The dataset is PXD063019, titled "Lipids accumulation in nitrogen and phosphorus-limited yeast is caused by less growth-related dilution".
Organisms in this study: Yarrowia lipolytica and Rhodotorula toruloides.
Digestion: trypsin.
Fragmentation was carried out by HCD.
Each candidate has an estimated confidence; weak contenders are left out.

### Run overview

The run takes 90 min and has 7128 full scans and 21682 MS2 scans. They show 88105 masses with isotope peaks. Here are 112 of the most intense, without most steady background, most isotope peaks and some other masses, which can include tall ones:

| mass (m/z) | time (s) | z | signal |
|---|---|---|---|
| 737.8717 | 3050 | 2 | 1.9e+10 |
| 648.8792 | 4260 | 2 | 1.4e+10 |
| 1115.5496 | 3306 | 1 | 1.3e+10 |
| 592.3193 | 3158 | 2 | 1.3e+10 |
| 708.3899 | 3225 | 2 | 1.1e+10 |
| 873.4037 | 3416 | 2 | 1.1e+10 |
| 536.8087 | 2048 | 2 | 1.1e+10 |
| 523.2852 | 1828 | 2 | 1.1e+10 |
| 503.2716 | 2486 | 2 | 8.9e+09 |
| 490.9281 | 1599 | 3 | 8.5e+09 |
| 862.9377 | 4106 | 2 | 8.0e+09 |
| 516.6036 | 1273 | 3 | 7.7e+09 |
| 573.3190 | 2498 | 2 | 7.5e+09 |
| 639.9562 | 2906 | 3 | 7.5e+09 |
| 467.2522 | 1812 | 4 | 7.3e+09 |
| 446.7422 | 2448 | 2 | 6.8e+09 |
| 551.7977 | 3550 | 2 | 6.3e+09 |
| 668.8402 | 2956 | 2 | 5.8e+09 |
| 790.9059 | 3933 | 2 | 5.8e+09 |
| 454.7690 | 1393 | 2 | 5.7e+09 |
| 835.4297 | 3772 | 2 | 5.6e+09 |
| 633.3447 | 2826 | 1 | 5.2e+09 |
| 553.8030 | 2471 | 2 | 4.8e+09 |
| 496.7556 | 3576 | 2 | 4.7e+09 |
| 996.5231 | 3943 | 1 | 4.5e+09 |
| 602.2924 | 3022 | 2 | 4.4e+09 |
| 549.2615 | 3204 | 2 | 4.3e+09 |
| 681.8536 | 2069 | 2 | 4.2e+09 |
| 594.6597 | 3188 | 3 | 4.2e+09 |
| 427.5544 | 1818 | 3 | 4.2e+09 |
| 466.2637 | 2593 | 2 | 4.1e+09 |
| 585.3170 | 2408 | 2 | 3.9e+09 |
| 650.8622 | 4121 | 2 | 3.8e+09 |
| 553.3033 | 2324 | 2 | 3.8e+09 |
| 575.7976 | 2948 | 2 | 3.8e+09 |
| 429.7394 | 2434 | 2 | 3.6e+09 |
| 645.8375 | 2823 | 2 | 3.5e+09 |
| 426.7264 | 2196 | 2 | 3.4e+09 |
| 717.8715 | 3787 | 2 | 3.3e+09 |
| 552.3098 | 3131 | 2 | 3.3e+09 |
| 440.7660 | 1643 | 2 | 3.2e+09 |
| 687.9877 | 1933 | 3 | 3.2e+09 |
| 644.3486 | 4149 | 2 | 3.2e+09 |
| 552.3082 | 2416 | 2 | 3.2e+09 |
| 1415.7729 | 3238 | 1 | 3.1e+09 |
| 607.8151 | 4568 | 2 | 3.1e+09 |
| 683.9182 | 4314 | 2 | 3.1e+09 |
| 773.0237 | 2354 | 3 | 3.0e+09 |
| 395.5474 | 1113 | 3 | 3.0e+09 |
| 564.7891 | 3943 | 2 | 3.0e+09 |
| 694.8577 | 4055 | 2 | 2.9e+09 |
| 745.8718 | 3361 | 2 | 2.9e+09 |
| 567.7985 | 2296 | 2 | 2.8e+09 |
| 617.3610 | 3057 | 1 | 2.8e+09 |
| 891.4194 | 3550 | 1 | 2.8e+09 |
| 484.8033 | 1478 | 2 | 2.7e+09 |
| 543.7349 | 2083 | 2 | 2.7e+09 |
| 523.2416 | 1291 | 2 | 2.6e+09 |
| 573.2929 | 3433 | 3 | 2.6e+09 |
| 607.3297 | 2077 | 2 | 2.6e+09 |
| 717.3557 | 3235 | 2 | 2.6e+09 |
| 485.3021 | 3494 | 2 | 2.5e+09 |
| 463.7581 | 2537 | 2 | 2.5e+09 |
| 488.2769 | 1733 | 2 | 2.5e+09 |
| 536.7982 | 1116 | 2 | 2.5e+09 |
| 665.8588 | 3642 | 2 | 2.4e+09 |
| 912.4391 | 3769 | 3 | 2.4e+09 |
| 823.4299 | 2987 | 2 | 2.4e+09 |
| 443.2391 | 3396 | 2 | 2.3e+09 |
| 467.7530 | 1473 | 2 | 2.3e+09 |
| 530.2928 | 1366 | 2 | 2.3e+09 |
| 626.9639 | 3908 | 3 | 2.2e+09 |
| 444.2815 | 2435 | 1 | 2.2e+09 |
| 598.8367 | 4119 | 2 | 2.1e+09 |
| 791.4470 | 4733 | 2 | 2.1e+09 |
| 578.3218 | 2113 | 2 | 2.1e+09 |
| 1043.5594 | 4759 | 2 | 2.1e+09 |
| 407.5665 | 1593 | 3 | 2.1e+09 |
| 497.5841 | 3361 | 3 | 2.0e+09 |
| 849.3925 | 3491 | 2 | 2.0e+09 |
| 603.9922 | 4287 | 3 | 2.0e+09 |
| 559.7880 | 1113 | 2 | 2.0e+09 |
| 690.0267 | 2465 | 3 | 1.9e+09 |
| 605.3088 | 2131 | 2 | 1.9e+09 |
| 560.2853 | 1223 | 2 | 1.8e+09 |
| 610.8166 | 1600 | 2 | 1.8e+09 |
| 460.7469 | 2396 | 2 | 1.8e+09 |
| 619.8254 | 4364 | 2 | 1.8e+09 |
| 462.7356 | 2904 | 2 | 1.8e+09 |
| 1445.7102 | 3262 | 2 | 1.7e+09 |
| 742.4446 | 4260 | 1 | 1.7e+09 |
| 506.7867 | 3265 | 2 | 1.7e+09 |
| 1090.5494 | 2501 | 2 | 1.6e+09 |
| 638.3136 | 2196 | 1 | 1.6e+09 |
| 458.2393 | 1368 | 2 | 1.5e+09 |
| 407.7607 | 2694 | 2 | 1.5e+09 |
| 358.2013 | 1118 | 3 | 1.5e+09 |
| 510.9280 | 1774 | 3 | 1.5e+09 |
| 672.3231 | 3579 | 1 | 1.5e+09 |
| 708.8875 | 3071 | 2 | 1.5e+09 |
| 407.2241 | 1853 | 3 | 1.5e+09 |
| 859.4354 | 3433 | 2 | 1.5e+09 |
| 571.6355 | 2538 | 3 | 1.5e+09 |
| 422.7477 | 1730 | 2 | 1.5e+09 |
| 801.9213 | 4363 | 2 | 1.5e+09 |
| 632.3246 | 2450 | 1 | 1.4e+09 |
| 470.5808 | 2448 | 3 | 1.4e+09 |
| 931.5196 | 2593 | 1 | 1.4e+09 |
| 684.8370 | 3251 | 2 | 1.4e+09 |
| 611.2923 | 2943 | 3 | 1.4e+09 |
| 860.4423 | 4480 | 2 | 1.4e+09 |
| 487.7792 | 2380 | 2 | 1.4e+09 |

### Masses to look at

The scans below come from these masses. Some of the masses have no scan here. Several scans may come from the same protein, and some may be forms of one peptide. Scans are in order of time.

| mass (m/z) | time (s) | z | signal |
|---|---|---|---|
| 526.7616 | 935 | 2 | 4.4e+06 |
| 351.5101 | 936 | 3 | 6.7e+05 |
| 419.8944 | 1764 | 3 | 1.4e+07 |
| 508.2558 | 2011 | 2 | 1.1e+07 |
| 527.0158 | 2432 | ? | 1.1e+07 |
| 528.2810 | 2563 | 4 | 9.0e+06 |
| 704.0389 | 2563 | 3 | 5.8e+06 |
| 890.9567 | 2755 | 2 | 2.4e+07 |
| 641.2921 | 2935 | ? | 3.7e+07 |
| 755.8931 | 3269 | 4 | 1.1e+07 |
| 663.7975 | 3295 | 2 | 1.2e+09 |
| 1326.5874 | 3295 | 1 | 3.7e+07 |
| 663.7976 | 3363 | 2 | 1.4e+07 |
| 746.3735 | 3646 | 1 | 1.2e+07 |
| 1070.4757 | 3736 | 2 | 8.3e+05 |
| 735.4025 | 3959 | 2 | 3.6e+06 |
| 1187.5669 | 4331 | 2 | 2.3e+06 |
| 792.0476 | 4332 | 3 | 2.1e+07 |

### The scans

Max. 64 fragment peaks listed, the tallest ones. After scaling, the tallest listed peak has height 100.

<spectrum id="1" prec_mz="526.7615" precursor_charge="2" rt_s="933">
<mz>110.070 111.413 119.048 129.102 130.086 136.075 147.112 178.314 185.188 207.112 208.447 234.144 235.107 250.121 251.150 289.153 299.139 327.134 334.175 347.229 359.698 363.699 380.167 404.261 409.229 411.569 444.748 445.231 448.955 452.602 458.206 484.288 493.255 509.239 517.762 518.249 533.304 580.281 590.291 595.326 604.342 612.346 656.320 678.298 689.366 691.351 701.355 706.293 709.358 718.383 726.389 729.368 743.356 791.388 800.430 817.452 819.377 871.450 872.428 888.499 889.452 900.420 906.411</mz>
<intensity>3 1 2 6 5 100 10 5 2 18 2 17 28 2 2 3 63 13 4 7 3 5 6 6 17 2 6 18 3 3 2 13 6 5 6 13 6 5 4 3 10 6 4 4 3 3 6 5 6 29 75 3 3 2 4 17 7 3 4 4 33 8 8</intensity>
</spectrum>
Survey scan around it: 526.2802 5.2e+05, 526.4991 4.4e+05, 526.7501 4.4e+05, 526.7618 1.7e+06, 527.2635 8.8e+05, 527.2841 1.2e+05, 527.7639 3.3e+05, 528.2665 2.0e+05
Interpreted peaks:
m/z 147.112: y1 +K
m/z 234.144: y2 +S
m/z 347.229: y3 +L
m/z 484.288: y4 +H
m/z 612.346: y5 +Q
m/z 726.389: y6 +N
m/z 363.699: y6++
m/z 889.452: y7 +Y
m/z 445.231: y7++
m/z 327.134: b2 +YY
m/z 706.293: b5 +NQH
m/z 819.377: b6 +L
m/z 906.411: b7 +S
m/z 129.102: y1-H2O
m/z 130.086: y1-NH3
m/z 709.358: y6-NH3
m/z 872.428: y7-NH3
m/z 299.139: a2
m/z 678.298: a5
m/z 791.388: a6
m/z 518.249: prec-NH3++
m/z 251.150: internal-HL
m/z 380.167: internal-NQH
m/z 493.255: internal-NQHL
m/z 110.070: imm(H)
m/z 136.075: imm(Y)
Sequences that fit:
  YYNQHLSK - 0.99
Protein: BY PROTMAP: gi|814541231|emb|CEQ41447.1| SPOSA6832_03156, partial [Sporidiobolus salmonicolor] (FGENESH: predicted gene_8.46, A0A0K3CIM7)

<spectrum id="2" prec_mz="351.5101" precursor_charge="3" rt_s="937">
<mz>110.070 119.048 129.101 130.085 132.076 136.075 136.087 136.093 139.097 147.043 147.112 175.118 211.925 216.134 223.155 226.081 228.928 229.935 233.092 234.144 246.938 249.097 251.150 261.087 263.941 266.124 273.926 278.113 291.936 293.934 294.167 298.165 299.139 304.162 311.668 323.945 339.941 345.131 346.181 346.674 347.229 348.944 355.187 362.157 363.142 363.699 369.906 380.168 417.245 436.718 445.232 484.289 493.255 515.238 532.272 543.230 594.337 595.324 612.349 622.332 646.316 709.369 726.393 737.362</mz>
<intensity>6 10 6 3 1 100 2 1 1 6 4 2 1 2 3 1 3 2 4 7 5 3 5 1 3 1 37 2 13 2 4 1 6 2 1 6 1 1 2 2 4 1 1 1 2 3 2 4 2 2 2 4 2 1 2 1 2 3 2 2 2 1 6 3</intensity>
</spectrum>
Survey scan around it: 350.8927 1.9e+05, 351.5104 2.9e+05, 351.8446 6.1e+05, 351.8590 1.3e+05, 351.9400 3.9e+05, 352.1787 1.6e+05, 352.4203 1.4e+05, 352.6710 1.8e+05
Same neutral mass as scan 1, at another charge and at about the same time. Shared peaks include scan 1's y1, y2, y3, y4, y5, y6, y6++ and y7++.
Interpreted peaks:
m/z 147.112: y1 +K
m/z 234.144: y2 +S
m/z 347.229: y3 +L
m/z 484.289: y4 +H
m/z 612.349: y5 +Q
m/z 726.393: y6 +N
m/z 363.699: y6++
m/z 445.232: y7++ +Y
m/z 129.101: y1-H2O
m/z 130.085: y1-NH3
m/z 216.134: y2-H2O
m/z 594.337: y5-H2O
m/z 595.324: y5-NH3
m/z 298.165: y5-NH3++
m/z 709.369: y6-NH3
m/z 355.187: y6-NH3++
m/z 436.718: y7-NH3++
m/z 299.139: a2
m/z 223.155: internal-HL-CO
m/z 251.150: internal-HL
m/z 266.124: internal-QH
m/z 278.113: internal-YN
m/z 380.168: internal-NQH
m/z 493.255: internal-NQHL
m/z 543.230: internal-YNQH
m/z 110.070: imm(H)
m/z 136.075: imm(Y)
Sequences that fit:
  YYNQHLSK - 0.99
Protein: BY PROTMAP: gi|814541231|emb|CEQ41447.1| SPOSA6832_03156, partial [Sporidiobolus salmonicolor] (FGENESH: predicted gene_8.46, A0A0K3CIM7)

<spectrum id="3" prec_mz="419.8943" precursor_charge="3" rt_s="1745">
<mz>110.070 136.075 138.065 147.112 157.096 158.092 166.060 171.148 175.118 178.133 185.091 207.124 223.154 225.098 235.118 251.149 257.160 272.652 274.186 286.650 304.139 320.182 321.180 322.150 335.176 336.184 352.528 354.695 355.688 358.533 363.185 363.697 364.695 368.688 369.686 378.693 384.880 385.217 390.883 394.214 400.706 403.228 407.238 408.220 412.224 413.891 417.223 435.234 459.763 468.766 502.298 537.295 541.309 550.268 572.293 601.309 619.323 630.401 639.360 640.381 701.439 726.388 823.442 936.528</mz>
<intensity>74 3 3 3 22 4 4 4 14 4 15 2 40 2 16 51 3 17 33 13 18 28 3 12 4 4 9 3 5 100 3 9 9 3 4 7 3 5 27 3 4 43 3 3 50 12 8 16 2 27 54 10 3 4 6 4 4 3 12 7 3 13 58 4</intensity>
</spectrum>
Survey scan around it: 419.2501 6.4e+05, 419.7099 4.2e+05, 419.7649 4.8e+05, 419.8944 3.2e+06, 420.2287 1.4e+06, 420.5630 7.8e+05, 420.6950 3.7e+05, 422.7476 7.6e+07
Interpreted peaks:
m/z 175.118: y1 +R
m/z 274.186: y2 +V
m/z 403.228: y3 +E
m/z 502.298: y4 +V
m/z 639.360: y5 +H
m/z 320.182: y5++
m/z 726.388: y6 +S
m/z 363.697: y6++
m/z 823.442: y7 +P
m/z 412.224: y7++
m/z 936.528: y8 +L
m/z 468.766: y8++
m/z 537.295: y9++ +H
m/z 358.533: y9+++
m/z 390.883: y10+++ +P
m/z 185.091: b2 +SP
m/z 322.150: b3 +H
m/z 435.234: b4 +L
m/z 619.323: b6 +PS
m/z 378.693: b7++ +H
m/z 158.092: y1-NH3
m/z 257.160: y2-NH3
m/z 385.217: y3-H2O
m/z 354.695: y6-H2O++
m/z 459.763: y8-H2O++
m/z 304.139: b3-H2O
m/z 417.223: b4-H2O
m/z 601.309: b6-H2O
m/z 369.686: b7-H2O++
m/z 157.096: a2
m/z 407.238: a4
m/z 413.891: prec-H2O+++
m/z 207.124: internal-PH-CO
m/z 223.154: internal-HL-CO
m/z 225.098: internal-SH
m/z 235.118: internal-PH
m/z 251.149: internal-HL
m/z 110.070: imm(H)
Sequences that fit:
  SPHLPSHVEVR - 0.99
Protein: Rhodanese-like domain-containing protein (FGENESH: predicted gene_5.590, A0A0K3CBQ3)

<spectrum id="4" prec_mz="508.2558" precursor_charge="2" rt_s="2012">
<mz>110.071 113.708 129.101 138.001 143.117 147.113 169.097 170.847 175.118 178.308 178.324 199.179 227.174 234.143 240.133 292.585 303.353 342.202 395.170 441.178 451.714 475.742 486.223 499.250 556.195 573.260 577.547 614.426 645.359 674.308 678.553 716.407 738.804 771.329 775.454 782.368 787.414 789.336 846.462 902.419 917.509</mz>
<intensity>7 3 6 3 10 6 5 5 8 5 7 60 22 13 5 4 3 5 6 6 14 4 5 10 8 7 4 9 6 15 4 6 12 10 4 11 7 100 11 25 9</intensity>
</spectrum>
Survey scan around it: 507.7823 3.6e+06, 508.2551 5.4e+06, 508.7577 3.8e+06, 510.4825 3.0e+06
Interpreted peaks:
m/z 147.113: y1 +K
m/z 234.143: y2 +S
m/z 486.223: y4 +HD
m/z 573.260: y5 +S
m/z 674.308: y6 +T
m/z 789.336: y7 +D
m/z 395.170: y7++
m/z 902.419: y8 +L
m/z 451.714: y8++
m/z 227.174: b2 +LL
m/z 342.202: b3 +D
m/z 782.368: b7
m/z 129.101: y1-H2O
m/z 771.329: y7-H2O
m/z 199.179: a2
m/z 499.250: prec-H2O++
m/z 110.071: imm(H)
Sequences that fit:
  LLDTSHDSK - 0.99
Protein: BY PROTMAP: gi|472587622|gb|EMS25118.1| kinesin family member 4/7/21/27 [Rhodosporidium toruloides NP11] gi|647398671|emb|CDR42794.1| RHTO0S07e04192g1_1 [Rhodosporidium toruloides] (FGENESH: predicted gene_7.112, A0A0K3CKY8)

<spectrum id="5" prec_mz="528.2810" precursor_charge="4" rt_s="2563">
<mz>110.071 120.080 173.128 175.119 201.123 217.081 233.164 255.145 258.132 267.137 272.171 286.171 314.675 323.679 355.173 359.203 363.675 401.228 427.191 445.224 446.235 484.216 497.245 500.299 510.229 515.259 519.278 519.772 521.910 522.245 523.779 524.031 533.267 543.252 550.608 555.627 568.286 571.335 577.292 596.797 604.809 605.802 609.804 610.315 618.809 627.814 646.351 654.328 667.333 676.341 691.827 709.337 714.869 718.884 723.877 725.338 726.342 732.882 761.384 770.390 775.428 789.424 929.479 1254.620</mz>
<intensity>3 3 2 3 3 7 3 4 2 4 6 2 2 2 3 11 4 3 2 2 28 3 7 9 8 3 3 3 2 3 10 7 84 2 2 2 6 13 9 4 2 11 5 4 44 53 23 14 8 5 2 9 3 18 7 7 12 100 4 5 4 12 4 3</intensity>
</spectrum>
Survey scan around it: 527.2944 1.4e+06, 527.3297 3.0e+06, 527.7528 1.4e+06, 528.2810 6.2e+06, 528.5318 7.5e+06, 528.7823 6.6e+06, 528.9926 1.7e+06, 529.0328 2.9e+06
Interpreted peaks:
m/z 175.119: y1 +R
m/z 272.171: y2 +P
m/z 359.203: y3 +S
m/z 446.235: y4 +S
m/z 533.267: y5 +S
m/z 267.137: y5++
m/z 646.351: y6 +L
m/z 323.679: y6++
m/z 770.390: y15++
m/z 401.228: b3 +RPF
m/z 500.299: b4 +V
m/z 571.335: b5 +A
m/z 286.171: b5++
m/z 929.479: b9
m/z 577.292: b11++ +HS
m/z 1254.620: b12 +T
m/z 627.814: b12++
m/z 676.341: b13++ +P
m/z 732.882: b14++ +L
m/z 789.424: b15++ +L
m/z 555.627: b16+++ +S
m/z 255.145: y2-NH3
m/z 515.259: y5-H2O
m/z 258.132: y5-H2O++
m/z 314.675: y6-H2O++
m/z 761.384: y15-H2O++
m/z 568.286: b11-H2O++
m/z 618.809: b12-H2O++
m/z 667.333: b13-H2O++
m/z 723.877: b14-H2O++
m/z 523.779: prec-H2O++++
m/z 173.128: internal-LS-CO
m/z 201.123: internal-LS
m/z 110.071: imm(H)
m/z 120.080: imm(F)
m/z 524.031: prec-H2O++++ isotope
Sequences that fit:
  RPFVAPSSSHSTPLLSSSPR - 0.99
Protein: Glycosyl transferase CAP10 domain-containing protein (AAT19DRAFT_14965, A0A2T0A9D0)

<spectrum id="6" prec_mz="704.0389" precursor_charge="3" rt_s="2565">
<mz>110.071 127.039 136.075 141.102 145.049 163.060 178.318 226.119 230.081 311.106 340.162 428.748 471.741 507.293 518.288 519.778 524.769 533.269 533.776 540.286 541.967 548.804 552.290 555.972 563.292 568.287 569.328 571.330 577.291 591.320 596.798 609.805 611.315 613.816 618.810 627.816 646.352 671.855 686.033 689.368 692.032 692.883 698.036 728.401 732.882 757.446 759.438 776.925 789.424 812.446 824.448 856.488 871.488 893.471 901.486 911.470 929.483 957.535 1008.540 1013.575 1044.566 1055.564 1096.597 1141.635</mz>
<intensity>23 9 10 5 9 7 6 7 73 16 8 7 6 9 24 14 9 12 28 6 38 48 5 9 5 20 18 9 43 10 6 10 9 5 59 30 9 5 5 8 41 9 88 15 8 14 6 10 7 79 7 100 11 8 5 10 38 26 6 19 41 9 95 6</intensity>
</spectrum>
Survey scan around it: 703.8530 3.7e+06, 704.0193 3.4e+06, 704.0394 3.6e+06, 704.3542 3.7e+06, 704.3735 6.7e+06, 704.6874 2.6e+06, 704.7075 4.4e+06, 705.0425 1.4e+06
Same neutral mass as scan 5, in a different charge state and at about the same time. Recurring here: scan 5's b5, b9, b11++, b12++, b14++, b15++, y5 and y6.
Interpreted peaks:
m/z 533.269: y5
m/z 646.352: y6 +L
m/z 759.438: y7 +L
m/z 856.488: y8 +P
m/z 428.748: y8++
m/z 957.535: y9 +T
m/z 1044.566: y10 +S
m/z 591.320: y11++ +H
m/z 571.330: b5
m/z 929.483: b9
m/z 533.776: b10++ +H
m/z 577.291: b11++ +S
m/z 627.816: b12++ +T
m/z 732.882: b14++ +PL
m/z 789.424: b15++ +L
m/z 824.448: b8-H2O
m/z 911.470: b9-H2O
m/z 524.769: b10-H2O++
m/z 568.287: b11-H2O++
m/z 618.810: b12-H2O++
m/z 901.486: a9
m/z 698.036: prec-H2O+++
m/z 110.071: imm(H)
Sequences that fit:
  RPFVAPSSSHSTPLLSSSPR - 0.90
Protein: Glycosyl transferase CAP10 domain-containing protein (AAT19DRAFT_14965, A0A2T0A9D0)

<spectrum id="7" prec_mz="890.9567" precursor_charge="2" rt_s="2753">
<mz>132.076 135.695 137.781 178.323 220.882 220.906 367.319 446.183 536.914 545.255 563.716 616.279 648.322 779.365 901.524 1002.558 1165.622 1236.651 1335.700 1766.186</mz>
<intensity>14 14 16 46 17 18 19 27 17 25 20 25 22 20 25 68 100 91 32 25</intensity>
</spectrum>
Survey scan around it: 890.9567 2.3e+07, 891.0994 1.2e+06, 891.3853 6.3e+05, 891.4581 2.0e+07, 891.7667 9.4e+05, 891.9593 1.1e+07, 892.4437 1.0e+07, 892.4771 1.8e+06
Interpreted peaks:
m/z 901.524: y9
m/z 1002.558: y10 +T
m/z 1165.622: y11 +Y
m/z 1236.651: y12 +A
m/z 1335.700: y13 +V
m/z 446.183: b5
m/z 545.255: b6 +V
m/z 779.365: b8 +AY
Sequences that fit:
  AASSEVAYTNSAGNVVIK - 0.90
Protein: Glycoside hydrolase family 16 protein (FGENESH: predicted gene_12.280, A0A0K3CKR5)

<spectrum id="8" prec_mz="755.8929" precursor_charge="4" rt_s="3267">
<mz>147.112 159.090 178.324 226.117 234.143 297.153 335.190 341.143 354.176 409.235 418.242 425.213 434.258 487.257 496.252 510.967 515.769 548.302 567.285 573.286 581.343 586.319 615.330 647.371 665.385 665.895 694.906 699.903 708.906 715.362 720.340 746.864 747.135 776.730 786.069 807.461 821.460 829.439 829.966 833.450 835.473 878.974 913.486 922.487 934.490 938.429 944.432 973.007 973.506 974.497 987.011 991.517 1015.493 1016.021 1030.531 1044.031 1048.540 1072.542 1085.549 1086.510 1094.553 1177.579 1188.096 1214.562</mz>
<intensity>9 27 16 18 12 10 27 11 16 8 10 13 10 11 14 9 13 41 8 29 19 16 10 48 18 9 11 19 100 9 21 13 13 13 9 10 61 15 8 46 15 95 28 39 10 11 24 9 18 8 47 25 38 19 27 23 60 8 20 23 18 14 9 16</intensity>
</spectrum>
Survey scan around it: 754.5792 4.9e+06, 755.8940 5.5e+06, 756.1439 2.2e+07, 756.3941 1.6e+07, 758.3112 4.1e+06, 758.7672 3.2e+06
Interpreted peaks:
m/z 147.112: y1 +K
m/z 234.143: y2 +S
m/z 335.190: y3 +T
m/z 434.258: y4 +V
m/z 548.302: y5 +N
m/z 647.371: y6 +V
m/z 833.450: y7 +W
m/z 934.490: y8 +T
m/z 991.517: y9 +G
m/z 1048.540: y10 +G
m/z 1177.579: y11 +E
m/z 974.497: y28+++
m/z 835.473: b8
m/z 418.242: b8++
m/z 581.343: b11++ +LGR
m/z 665.385: b13++ +PA
m/z 708.906: b14++ +S
m/z 821.460: b16++ +PQ
m/z 878.974: b17++ +D
m/z 586.319: b17+++
m/z 922.487: b18++ +S
m/z 615.330: b18+++
m/z 987.011: b19++ +E
m/z 1044.031: b21++ +GG
m/z 1094.553: b22++ +T
m/z 973.506: y9-H2O
m/z 487.257: y9-H2O++
m/z 1030.531: y10-H2O
m/z 515.769: y10-H2O++
m/z 409.235: b8-H2O++
m/z 699.903: b14-H2O++
m/z 913.486: b18-H2O++
m/z 1085.549: b22-H2O++
m/z 226.117: internal-PQ
m/z 341.143: internal-PQD
m/z 159.090: imm(W)
Sequences that fit:
  VGLRPPSQLGRPASPQDSEGGTWVNVTSK - 0.99
Protein: BY PROTMAP: gi|472587622|gb|EMS25118.1| kinesin family member 4/7/21/27 [Rhodosporidium toruloides NP11] gi|647398671|emb|CDR42794.1| RHTO0S07e04192g1_1 [Rhodosporidium toruloides] (FGENESH: predicted gene_7.112, A0A0K3CKY8)

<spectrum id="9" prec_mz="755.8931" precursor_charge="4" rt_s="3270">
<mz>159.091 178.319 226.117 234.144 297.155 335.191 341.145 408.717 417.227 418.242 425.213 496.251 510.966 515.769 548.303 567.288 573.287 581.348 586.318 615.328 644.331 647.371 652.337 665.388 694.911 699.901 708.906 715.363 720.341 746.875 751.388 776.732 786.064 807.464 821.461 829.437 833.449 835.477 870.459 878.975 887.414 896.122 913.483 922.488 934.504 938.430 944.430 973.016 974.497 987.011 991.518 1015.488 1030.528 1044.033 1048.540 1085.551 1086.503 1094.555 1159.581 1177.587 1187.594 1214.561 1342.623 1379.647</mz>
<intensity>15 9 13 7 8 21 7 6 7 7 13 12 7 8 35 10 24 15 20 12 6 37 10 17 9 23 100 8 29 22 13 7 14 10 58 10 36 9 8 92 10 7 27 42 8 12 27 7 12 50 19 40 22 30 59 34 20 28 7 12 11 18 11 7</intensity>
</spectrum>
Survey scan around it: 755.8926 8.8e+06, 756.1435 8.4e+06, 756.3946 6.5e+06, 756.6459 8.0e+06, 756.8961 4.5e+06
The same precursor as scan 8 and at about the same time. Shared peaks include scan 8's y5, y6, y7, y8, y9, y10, y11 and y28+++.
Interpreted peaks:
m/z 234.144: y2 +SK
m/z 335.191: y3 +T
m/z 548.303: y5 +NV
m/z 647.371: y6 +V
m/z 833.449: y7 +W
m/z 417.227: y7++
m/z 934.504: y8 +T
m/z 991.518: y9 +G
m/z 1048.540: y10 +G
m/z 1177.587: y11 +E
m/z 1379.647: y13 +DS
m/z 974.497: y28+++
m/z 835.477: b8
m/z 418.242: b8++
m/z 581.348: b11++ +LGR
m/z 665.388: b13++ +PA
m/z 708.906: b14++ +S
m/z 821.461: b16++ +PQ
m/z 878.975: b17++ +D
m/z 586.318: b17+++
m/z 922.488: b18++ +S
m/z 615.328: b18+++
m/z 987.011: b19++ +E
m/z 1044.033: b21++ +GG
m/z 1094.555: b22++ +T
m/z 1187.594: b23++ +W
m/z 896.122: b26+++ +VNV
m/z 408.717: y7-NH3++
m/z 1030.528: y10-H2O
m/z 515.769: y10-H2O++
m/z 1159.581: y11-H2O
m/z 699.901: b14-H2O++
m/z 870.459: b17-NH3++
m/z 913.483: b18-H2O++
m/z 1085.551: b22-H2O++
m/z 751.388: prec-H2O++++
m/z 226.117: internal-PQ
m/z 341.145: internal-PQD
m/z 159.091: imm(W)
Sequences that fit:
  VGLRPPSQLGRPASPQDSEGGTWVNVTSK - 0.99
Protein: BY PROTMAP: gi|472587622|gb|EMS25118.1| kinesin family member 4/7/21/27 [Rhodosporidium toruloides NP11] gi|647398671|emb|CDR42794.1| RHTO0S07e04192g1_1 [Rhodosporidium toruloides] (FGENESH: predicted gene_7.112, A0A0K3CKY8)

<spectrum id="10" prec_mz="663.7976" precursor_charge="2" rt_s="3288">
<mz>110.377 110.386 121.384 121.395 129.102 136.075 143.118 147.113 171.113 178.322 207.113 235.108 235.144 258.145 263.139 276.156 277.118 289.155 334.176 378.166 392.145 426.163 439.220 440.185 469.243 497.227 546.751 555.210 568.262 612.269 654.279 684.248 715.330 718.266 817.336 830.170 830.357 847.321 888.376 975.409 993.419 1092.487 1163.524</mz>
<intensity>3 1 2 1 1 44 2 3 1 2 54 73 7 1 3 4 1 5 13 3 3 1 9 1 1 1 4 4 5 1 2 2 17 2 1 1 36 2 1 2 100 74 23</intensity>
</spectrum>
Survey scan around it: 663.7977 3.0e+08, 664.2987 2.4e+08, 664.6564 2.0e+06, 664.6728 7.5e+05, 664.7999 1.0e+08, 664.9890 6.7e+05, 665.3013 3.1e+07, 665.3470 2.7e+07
Interpreted peaks:
m/z 147.113: y1 +K
m/z 276.156: y2 +E
m/z 439.220: y3 +Y
m/z 568.262: y4 +E
m/z 715.330: y5 +F
m/z 830.357: y6 +D
m/z 993.419: y7 +Y
m/z 1092.487: y8 +V
m/z 546.751: y8++
m/z 1163.524: y9 +A
m/z 235.108: b2 +YA
m/z 334.176: b3 +V
m/z 612.269: b5 +YD
m/z 888.376: b7 +FE
m/z 129.102: y1-H2O
m/z 258.145: y2-H2O
m/z 975.409: y7-H2O
m/z 207.113: a2
m/z 143.118: internal-AV-CO
m/z 171.113: internal-AV
m/z 235.144: internal-VY-CO
m/z 263.139: internal-VY
m/z 277.118: internal-FE
m/z 378.166: internal-VYD
m/z 392.145: internal-DFE
m/z 426.163: internal-YDF
m/z 440.185: internal-FEY
m/z 555.210: internal-YDFE
m/z 136.075: imm(Y)
Sequences that fit:
  YAVYDFEYEK - 0.99
Protein: Cofilin (Rt10032_c13g5039, A0A511KKW7)

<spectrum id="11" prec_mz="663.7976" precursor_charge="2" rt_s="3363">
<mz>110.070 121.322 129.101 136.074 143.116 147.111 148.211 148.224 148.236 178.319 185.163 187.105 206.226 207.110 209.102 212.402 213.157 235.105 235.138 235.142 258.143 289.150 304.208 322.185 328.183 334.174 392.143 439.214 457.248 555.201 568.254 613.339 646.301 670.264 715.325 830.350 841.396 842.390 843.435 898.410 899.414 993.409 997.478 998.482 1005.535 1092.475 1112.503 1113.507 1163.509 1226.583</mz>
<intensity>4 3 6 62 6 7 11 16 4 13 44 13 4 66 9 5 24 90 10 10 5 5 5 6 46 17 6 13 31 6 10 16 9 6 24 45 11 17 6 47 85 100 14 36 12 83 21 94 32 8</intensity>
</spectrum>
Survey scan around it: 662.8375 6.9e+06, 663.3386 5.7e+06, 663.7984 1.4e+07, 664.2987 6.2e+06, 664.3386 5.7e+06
Same precursor as scan 10. The peaks in common include scan 10's y1, y3, y4, y5, y6, y7, y8 and y9.
Interpreted peaks:
m/z 147.111: y1 +K
m/z 439.214: y3 +YE
m/z 568.254: y4 +E
m/z 715.325: y5 +F
m/z 830.350: y6 +D
m/z 993.409: y7 +Y
m/z 1092.475: y8 +V
m/z 1163.509: y9 +A
m/z 235.105: b2 +YA
m/z 334.174: b3 +V
m/z 129.101: y1-H2O
m/z 258.143: y2-H2O
m/z 207.110: a2
m/z 392.143: internal-DFE
m/z 555.201: internal-YDFE
m/z 136.074: imm(Y)
Sequences that fit:
  YAVYDFEYEK - 0.99
Protein: Cofilin (Rt10032_c13g5039, A0A511KKW7)

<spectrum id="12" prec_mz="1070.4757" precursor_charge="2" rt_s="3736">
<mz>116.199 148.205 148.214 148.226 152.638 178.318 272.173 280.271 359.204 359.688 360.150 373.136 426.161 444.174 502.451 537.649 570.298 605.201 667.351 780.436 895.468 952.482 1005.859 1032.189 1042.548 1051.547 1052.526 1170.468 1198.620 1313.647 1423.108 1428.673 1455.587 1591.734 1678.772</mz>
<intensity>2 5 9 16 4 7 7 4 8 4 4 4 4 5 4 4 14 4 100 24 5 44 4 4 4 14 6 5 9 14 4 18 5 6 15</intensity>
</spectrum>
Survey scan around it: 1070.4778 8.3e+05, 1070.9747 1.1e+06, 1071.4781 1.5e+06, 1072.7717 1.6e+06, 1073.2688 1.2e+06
Interpreted peaks:
m/z 272.173: y2 +PR
m/z 359.204: y3 +S
m/z 570.298: y5 +PN
m/z 667.351: y6 +P
m/z 780.436: y7 +L
m/z 895.468: y8 +D
m/z 952.482: y9 +G
m/z 1051.547: y10 +V
m/z 1198.620: y11 +F
m/z 1313.647: y12 +D
m/z 1428.673: y13 +D
m/z 1591.734: y14 +Y
m/z 1678.772: y15 +S
m/z 373.136: b4-H2O
m/z 444.174: b5-H2O
m/z 1455.587: b14-H2O
Sequences that fit:
  SSESASYDDFVGDLPPNSPR - 0.99
Protein: Cofilin (Rt10032_c13g5039, A0A511KKW7)

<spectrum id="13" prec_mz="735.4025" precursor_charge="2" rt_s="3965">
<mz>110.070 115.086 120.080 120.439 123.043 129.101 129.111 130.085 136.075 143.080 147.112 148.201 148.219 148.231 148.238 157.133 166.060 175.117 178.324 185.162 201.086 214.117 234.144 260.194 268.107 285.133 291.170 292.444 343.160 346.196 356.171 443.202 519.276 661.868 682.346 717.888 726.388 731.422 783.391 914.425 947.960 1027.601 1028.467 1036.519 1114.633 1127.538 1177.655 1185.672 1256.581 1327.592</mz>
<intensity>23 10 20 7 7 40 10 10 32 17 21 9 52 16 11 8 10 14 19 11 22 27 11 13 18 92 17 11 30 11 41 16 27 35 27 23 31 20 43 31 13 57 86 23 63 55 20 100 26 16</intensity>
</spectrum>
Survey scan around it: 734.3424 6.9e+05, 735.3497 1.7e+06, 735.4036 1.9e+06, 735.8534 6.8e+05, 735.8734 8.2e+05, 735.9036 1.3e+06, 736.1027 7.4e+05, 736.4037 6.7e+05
Interpreted peaks:
m/z 147.112: y1 +K
m/z 1027.601: y9
m/z 1114.633: y10 +S
m/z 1185.672: y11 +A
m/z 661.868: y12++ +H
m/z 285.133: b2 +FH
m/z 356.171: b3 +A
m/z 443.202: b4 +S
m/z 129.101: y1-H2O
m/z 130.085: y1-NH3
m/z 110.070: imm(H)
m/z 120.080: imm(F)
Sequences that fit:
  FHASPLTLDEIVK - 0.90
Protein: dihydrolipoyllysine-residue succinyltransferase (RHTO0S_16e03554g, A0A061BJW3)

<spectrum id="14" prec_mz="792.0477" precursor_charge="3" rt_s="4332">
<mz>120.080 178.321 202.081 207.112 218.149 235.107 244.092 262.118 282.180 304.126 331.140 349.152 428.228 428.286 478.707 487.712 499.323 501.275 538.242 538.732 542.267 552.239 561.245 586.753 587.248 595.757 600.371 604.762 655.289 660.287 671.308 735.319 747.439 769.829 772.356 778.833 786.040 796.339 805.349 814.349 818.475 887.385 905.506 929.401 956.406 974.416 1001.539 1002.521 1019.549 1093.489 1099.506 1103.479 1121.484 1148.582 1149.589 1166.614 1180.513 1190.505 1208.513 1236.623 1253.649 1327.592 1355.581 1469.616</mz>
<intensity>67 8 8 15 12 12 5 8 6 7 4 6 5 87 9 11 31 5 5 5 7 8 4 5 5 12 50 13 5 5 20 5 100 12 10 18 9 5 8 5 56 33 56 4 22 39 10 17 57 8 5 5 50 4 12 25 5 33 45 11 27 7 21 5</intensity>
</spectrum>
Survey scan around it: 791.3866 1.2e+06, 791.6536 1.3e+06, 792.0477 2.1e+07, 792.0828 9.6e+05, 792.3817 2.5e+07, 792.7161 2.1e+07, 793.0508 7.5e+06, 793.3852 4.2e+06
Interpreted peaks:
m/z 218.149: y2 +AK
m/z 428.286: y4 +PL
m/z 499.323: y5 +A
m/z 600.371: y6 +T
m/z 747.439: y7 +F
m/z 818.475: y8 +A
m/z 905.506: y9 +S
m/z 1019.549: y10 +N
m/z 1166.614: y11 +F
m/z 1253.649: y12 +S
m/z 428.228: b4
m/z 542.267: b5 +N
m/z 671.308: b6 +E
m/z 772.356: b7 +T
m/z 887.385: b8 +D
m/z 974.416: b9 +S
m/z 487.712: b9++
m/z 1121.484: b10 +F
m/z 561.245: b10++
m/z 1208.513: b11 +S
m/z 604.762: b11++
m/z 1355.581: b12 +F
m/z 1469.616: b13 +N
m/z 735.319: b13++
m/z 778.833: b14++ +S
m/z 814.349: b15++ +A
m/z 1001.539: y10-H2O
m/z 1002.521: y10-NH3
m/z 501.275: y10-H2O++
m/z 1149.589: y11-NH3
m/z 1236.623: y12-NH3
m/z 956.406: b9-H2O
m/z 478.707: b9-H2O++
m/z 1103.479: b10-H2O
m/z 552.239: b10-H2O++
m/z 1190.505: b11-H2O
m/z 595.757: b11-H2O++
m/z 769.829: b14-H2O++
m/z 805.349: b15-H2O++
m/z 929.401: b17-H2O++
m/z 1093.489: a10
m/z 1180.513: a11
m/z 1327.592: a12
m/z 786.040: prec-H2O+++
m/z 202.081: internal-NS
m/z 207.112: internal-SF-CO
m/z 235.107: internal-SF
m/z 244.092: internal-NE
m/z 262.118: internal-FN
m/z 282.180: internal-APL
m/z 331.140: internal-SFN-H2O
m/z 349.152: internal-SFN
m/z 120.080: imm(F)
Sequences that fit:
  GRDVNETDSFSFNSAFTAPLAK - 0.99
Protein: BY PROTMAP: gi|814541231|emb|CEQ41447.1| SPOSA6832_03156, partial [Sporidiobolus salmonicolor] (FGENESH: predicted gene_8.46, A0A0K3CIM7)

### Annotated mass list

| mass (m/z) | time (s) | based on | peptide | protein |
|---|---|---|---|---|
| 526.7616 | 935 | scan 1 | YYNQHLSK | BY PROTMAP: gi|814541231|emb|CEQ41447.1| SPOSA6832_03156, partial [Sporidiobolus salmonicolor] (A0A0K3CIM7) |
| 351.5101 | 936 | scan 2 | YYNQHLSK | BY PROTMAP: gi|814541231|emb|CEQ41447.1| SPOSA6832_03156, partial [Sporidiobolus salmonicolor] (A0A0K3CIM7) |
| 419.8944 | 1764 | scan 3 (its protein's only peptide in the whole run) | SPHLPSHVEVR | Rhodanese-like domain-containing protein (A0A0K3CBQ3) (rests on one peptide) |
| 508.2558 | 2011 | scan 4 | LLDTSHDSK | BY PROTMAP: gi|472587622|gb|EMS25118.1| kinesin family member 4/7/21/27 [Rhodosporidium toruloides NP11] gi|647398671|emb|CDR42794.1| RHTO0S07e04192g1_1 [Rhodosporidium toruloides] (A0A0K3CKY8) |
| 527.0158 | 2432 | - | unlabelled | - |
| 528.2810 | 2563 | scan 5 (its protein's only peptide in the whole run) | RPFVAPSSSHSTPLLSSSPR | Glycosyl transferase CAP10 domain-containing protein (A0A2T0A9D0) (rests on one peptide) |
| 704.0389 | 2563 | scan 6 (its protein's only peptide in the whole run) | RPFVAPSSSHSTPLLSSSPR | Glycosyl transferase CAP10 domain-containing protein (A0A2T0A9D0) (rests on one peptide) |
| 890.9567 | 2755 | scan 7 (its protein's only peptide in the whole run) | AASSEVAYTNSAGNVVIK | Glycoside hydrolase family 16 protein (A0A0K3CKR5) (rests on one peptide) |
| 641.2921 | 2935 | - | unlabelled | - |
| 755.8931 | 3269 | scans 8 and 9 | VGLRPPSQLGRPASPQDSEGGTWVNVTSK | BY PROTMAP: gi|472587622|gb|EMS25118.1| kinesin family member 4/7/21/27 [Rhodosporidium toruloides NP11] gi|647398671|emb|CDR42794.1| RHTO0S07e04192g1_1 [Rhodosporidium toruloides] (A0A0K3CKY8) |
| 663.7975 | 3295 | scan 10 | YAVYDFEYEK | Cofilin (A0A511KKW7) |
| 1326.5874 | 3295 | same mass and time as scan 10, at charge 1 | YAVYDFEYEK | Cofilin (A0A511KKW7) |
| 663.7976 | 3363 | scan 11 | YAVYDFEYEK | Cofilin (A0A511KKW7) |
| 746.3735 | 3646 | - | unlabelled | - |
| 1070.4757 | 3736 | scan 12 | SSESASYDDFVGDLPPNSPR | Cofilin (A0A511KKW7) |
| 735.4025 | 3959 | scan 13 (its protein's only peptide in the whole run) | FHASPLTLDEIVK | dihydrolipoyllysine-residue succinyltransferase (A0A061BJW3) (rests on one peptide) |
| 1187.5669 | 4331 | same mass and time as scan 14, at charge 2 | GRDVNETDSFSFNSAFTAPLAK | BY PROTMAP: gi|814541231|emb|CEQ41447.1| SPOSA6832_03156, partial [Sporidiobolus salmonicolor] (A0A0K3CIM7) |
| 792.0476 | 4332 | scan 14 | GRDVNETDSFSFNSAFTAPLAK | BY PROTMAP: gi|814541231|emb|CEQ41447.1| SPOSA6832_03156, partial [Sporidiobolus salmonicolor] (A0A0K3CIM7) |

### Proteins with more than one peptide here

- Scans 1, 2 and 14: 2 peptides of BY PROTMAP: gi|814541231|emb|CEQ41447.1| SPOSA6832_03156, partial [Sporidiobolus salmonicolor] (FGENESH: predicted gene_8.46, A0A0K3CIM7). These scans cover residues 559-566 and 756-777 of its 873 residues.
- Scans 4, 8 and 9: 2 peptides of BY PROTMAP: gi|472587622|gb|EMS25118.1| kinesin family member 4/7/21/27 [Rhodosporidium toruloides NP11] gi|647398671|emb|CDR42794.1| RHTO0S07e04192g1_1 [Rhodosporidium toruloides] (FGENESH: predicted gene_7.112, A0A0K3CKY8). These scans cover residues 329-357 and 718-726 of its 2243 residues.
- Scans 10, 11 and 12: 2 peptides of Cofilin (Rt10032_c13g5039, A0A511KKW7). These scans cover residues 79-108 of its 174 residues.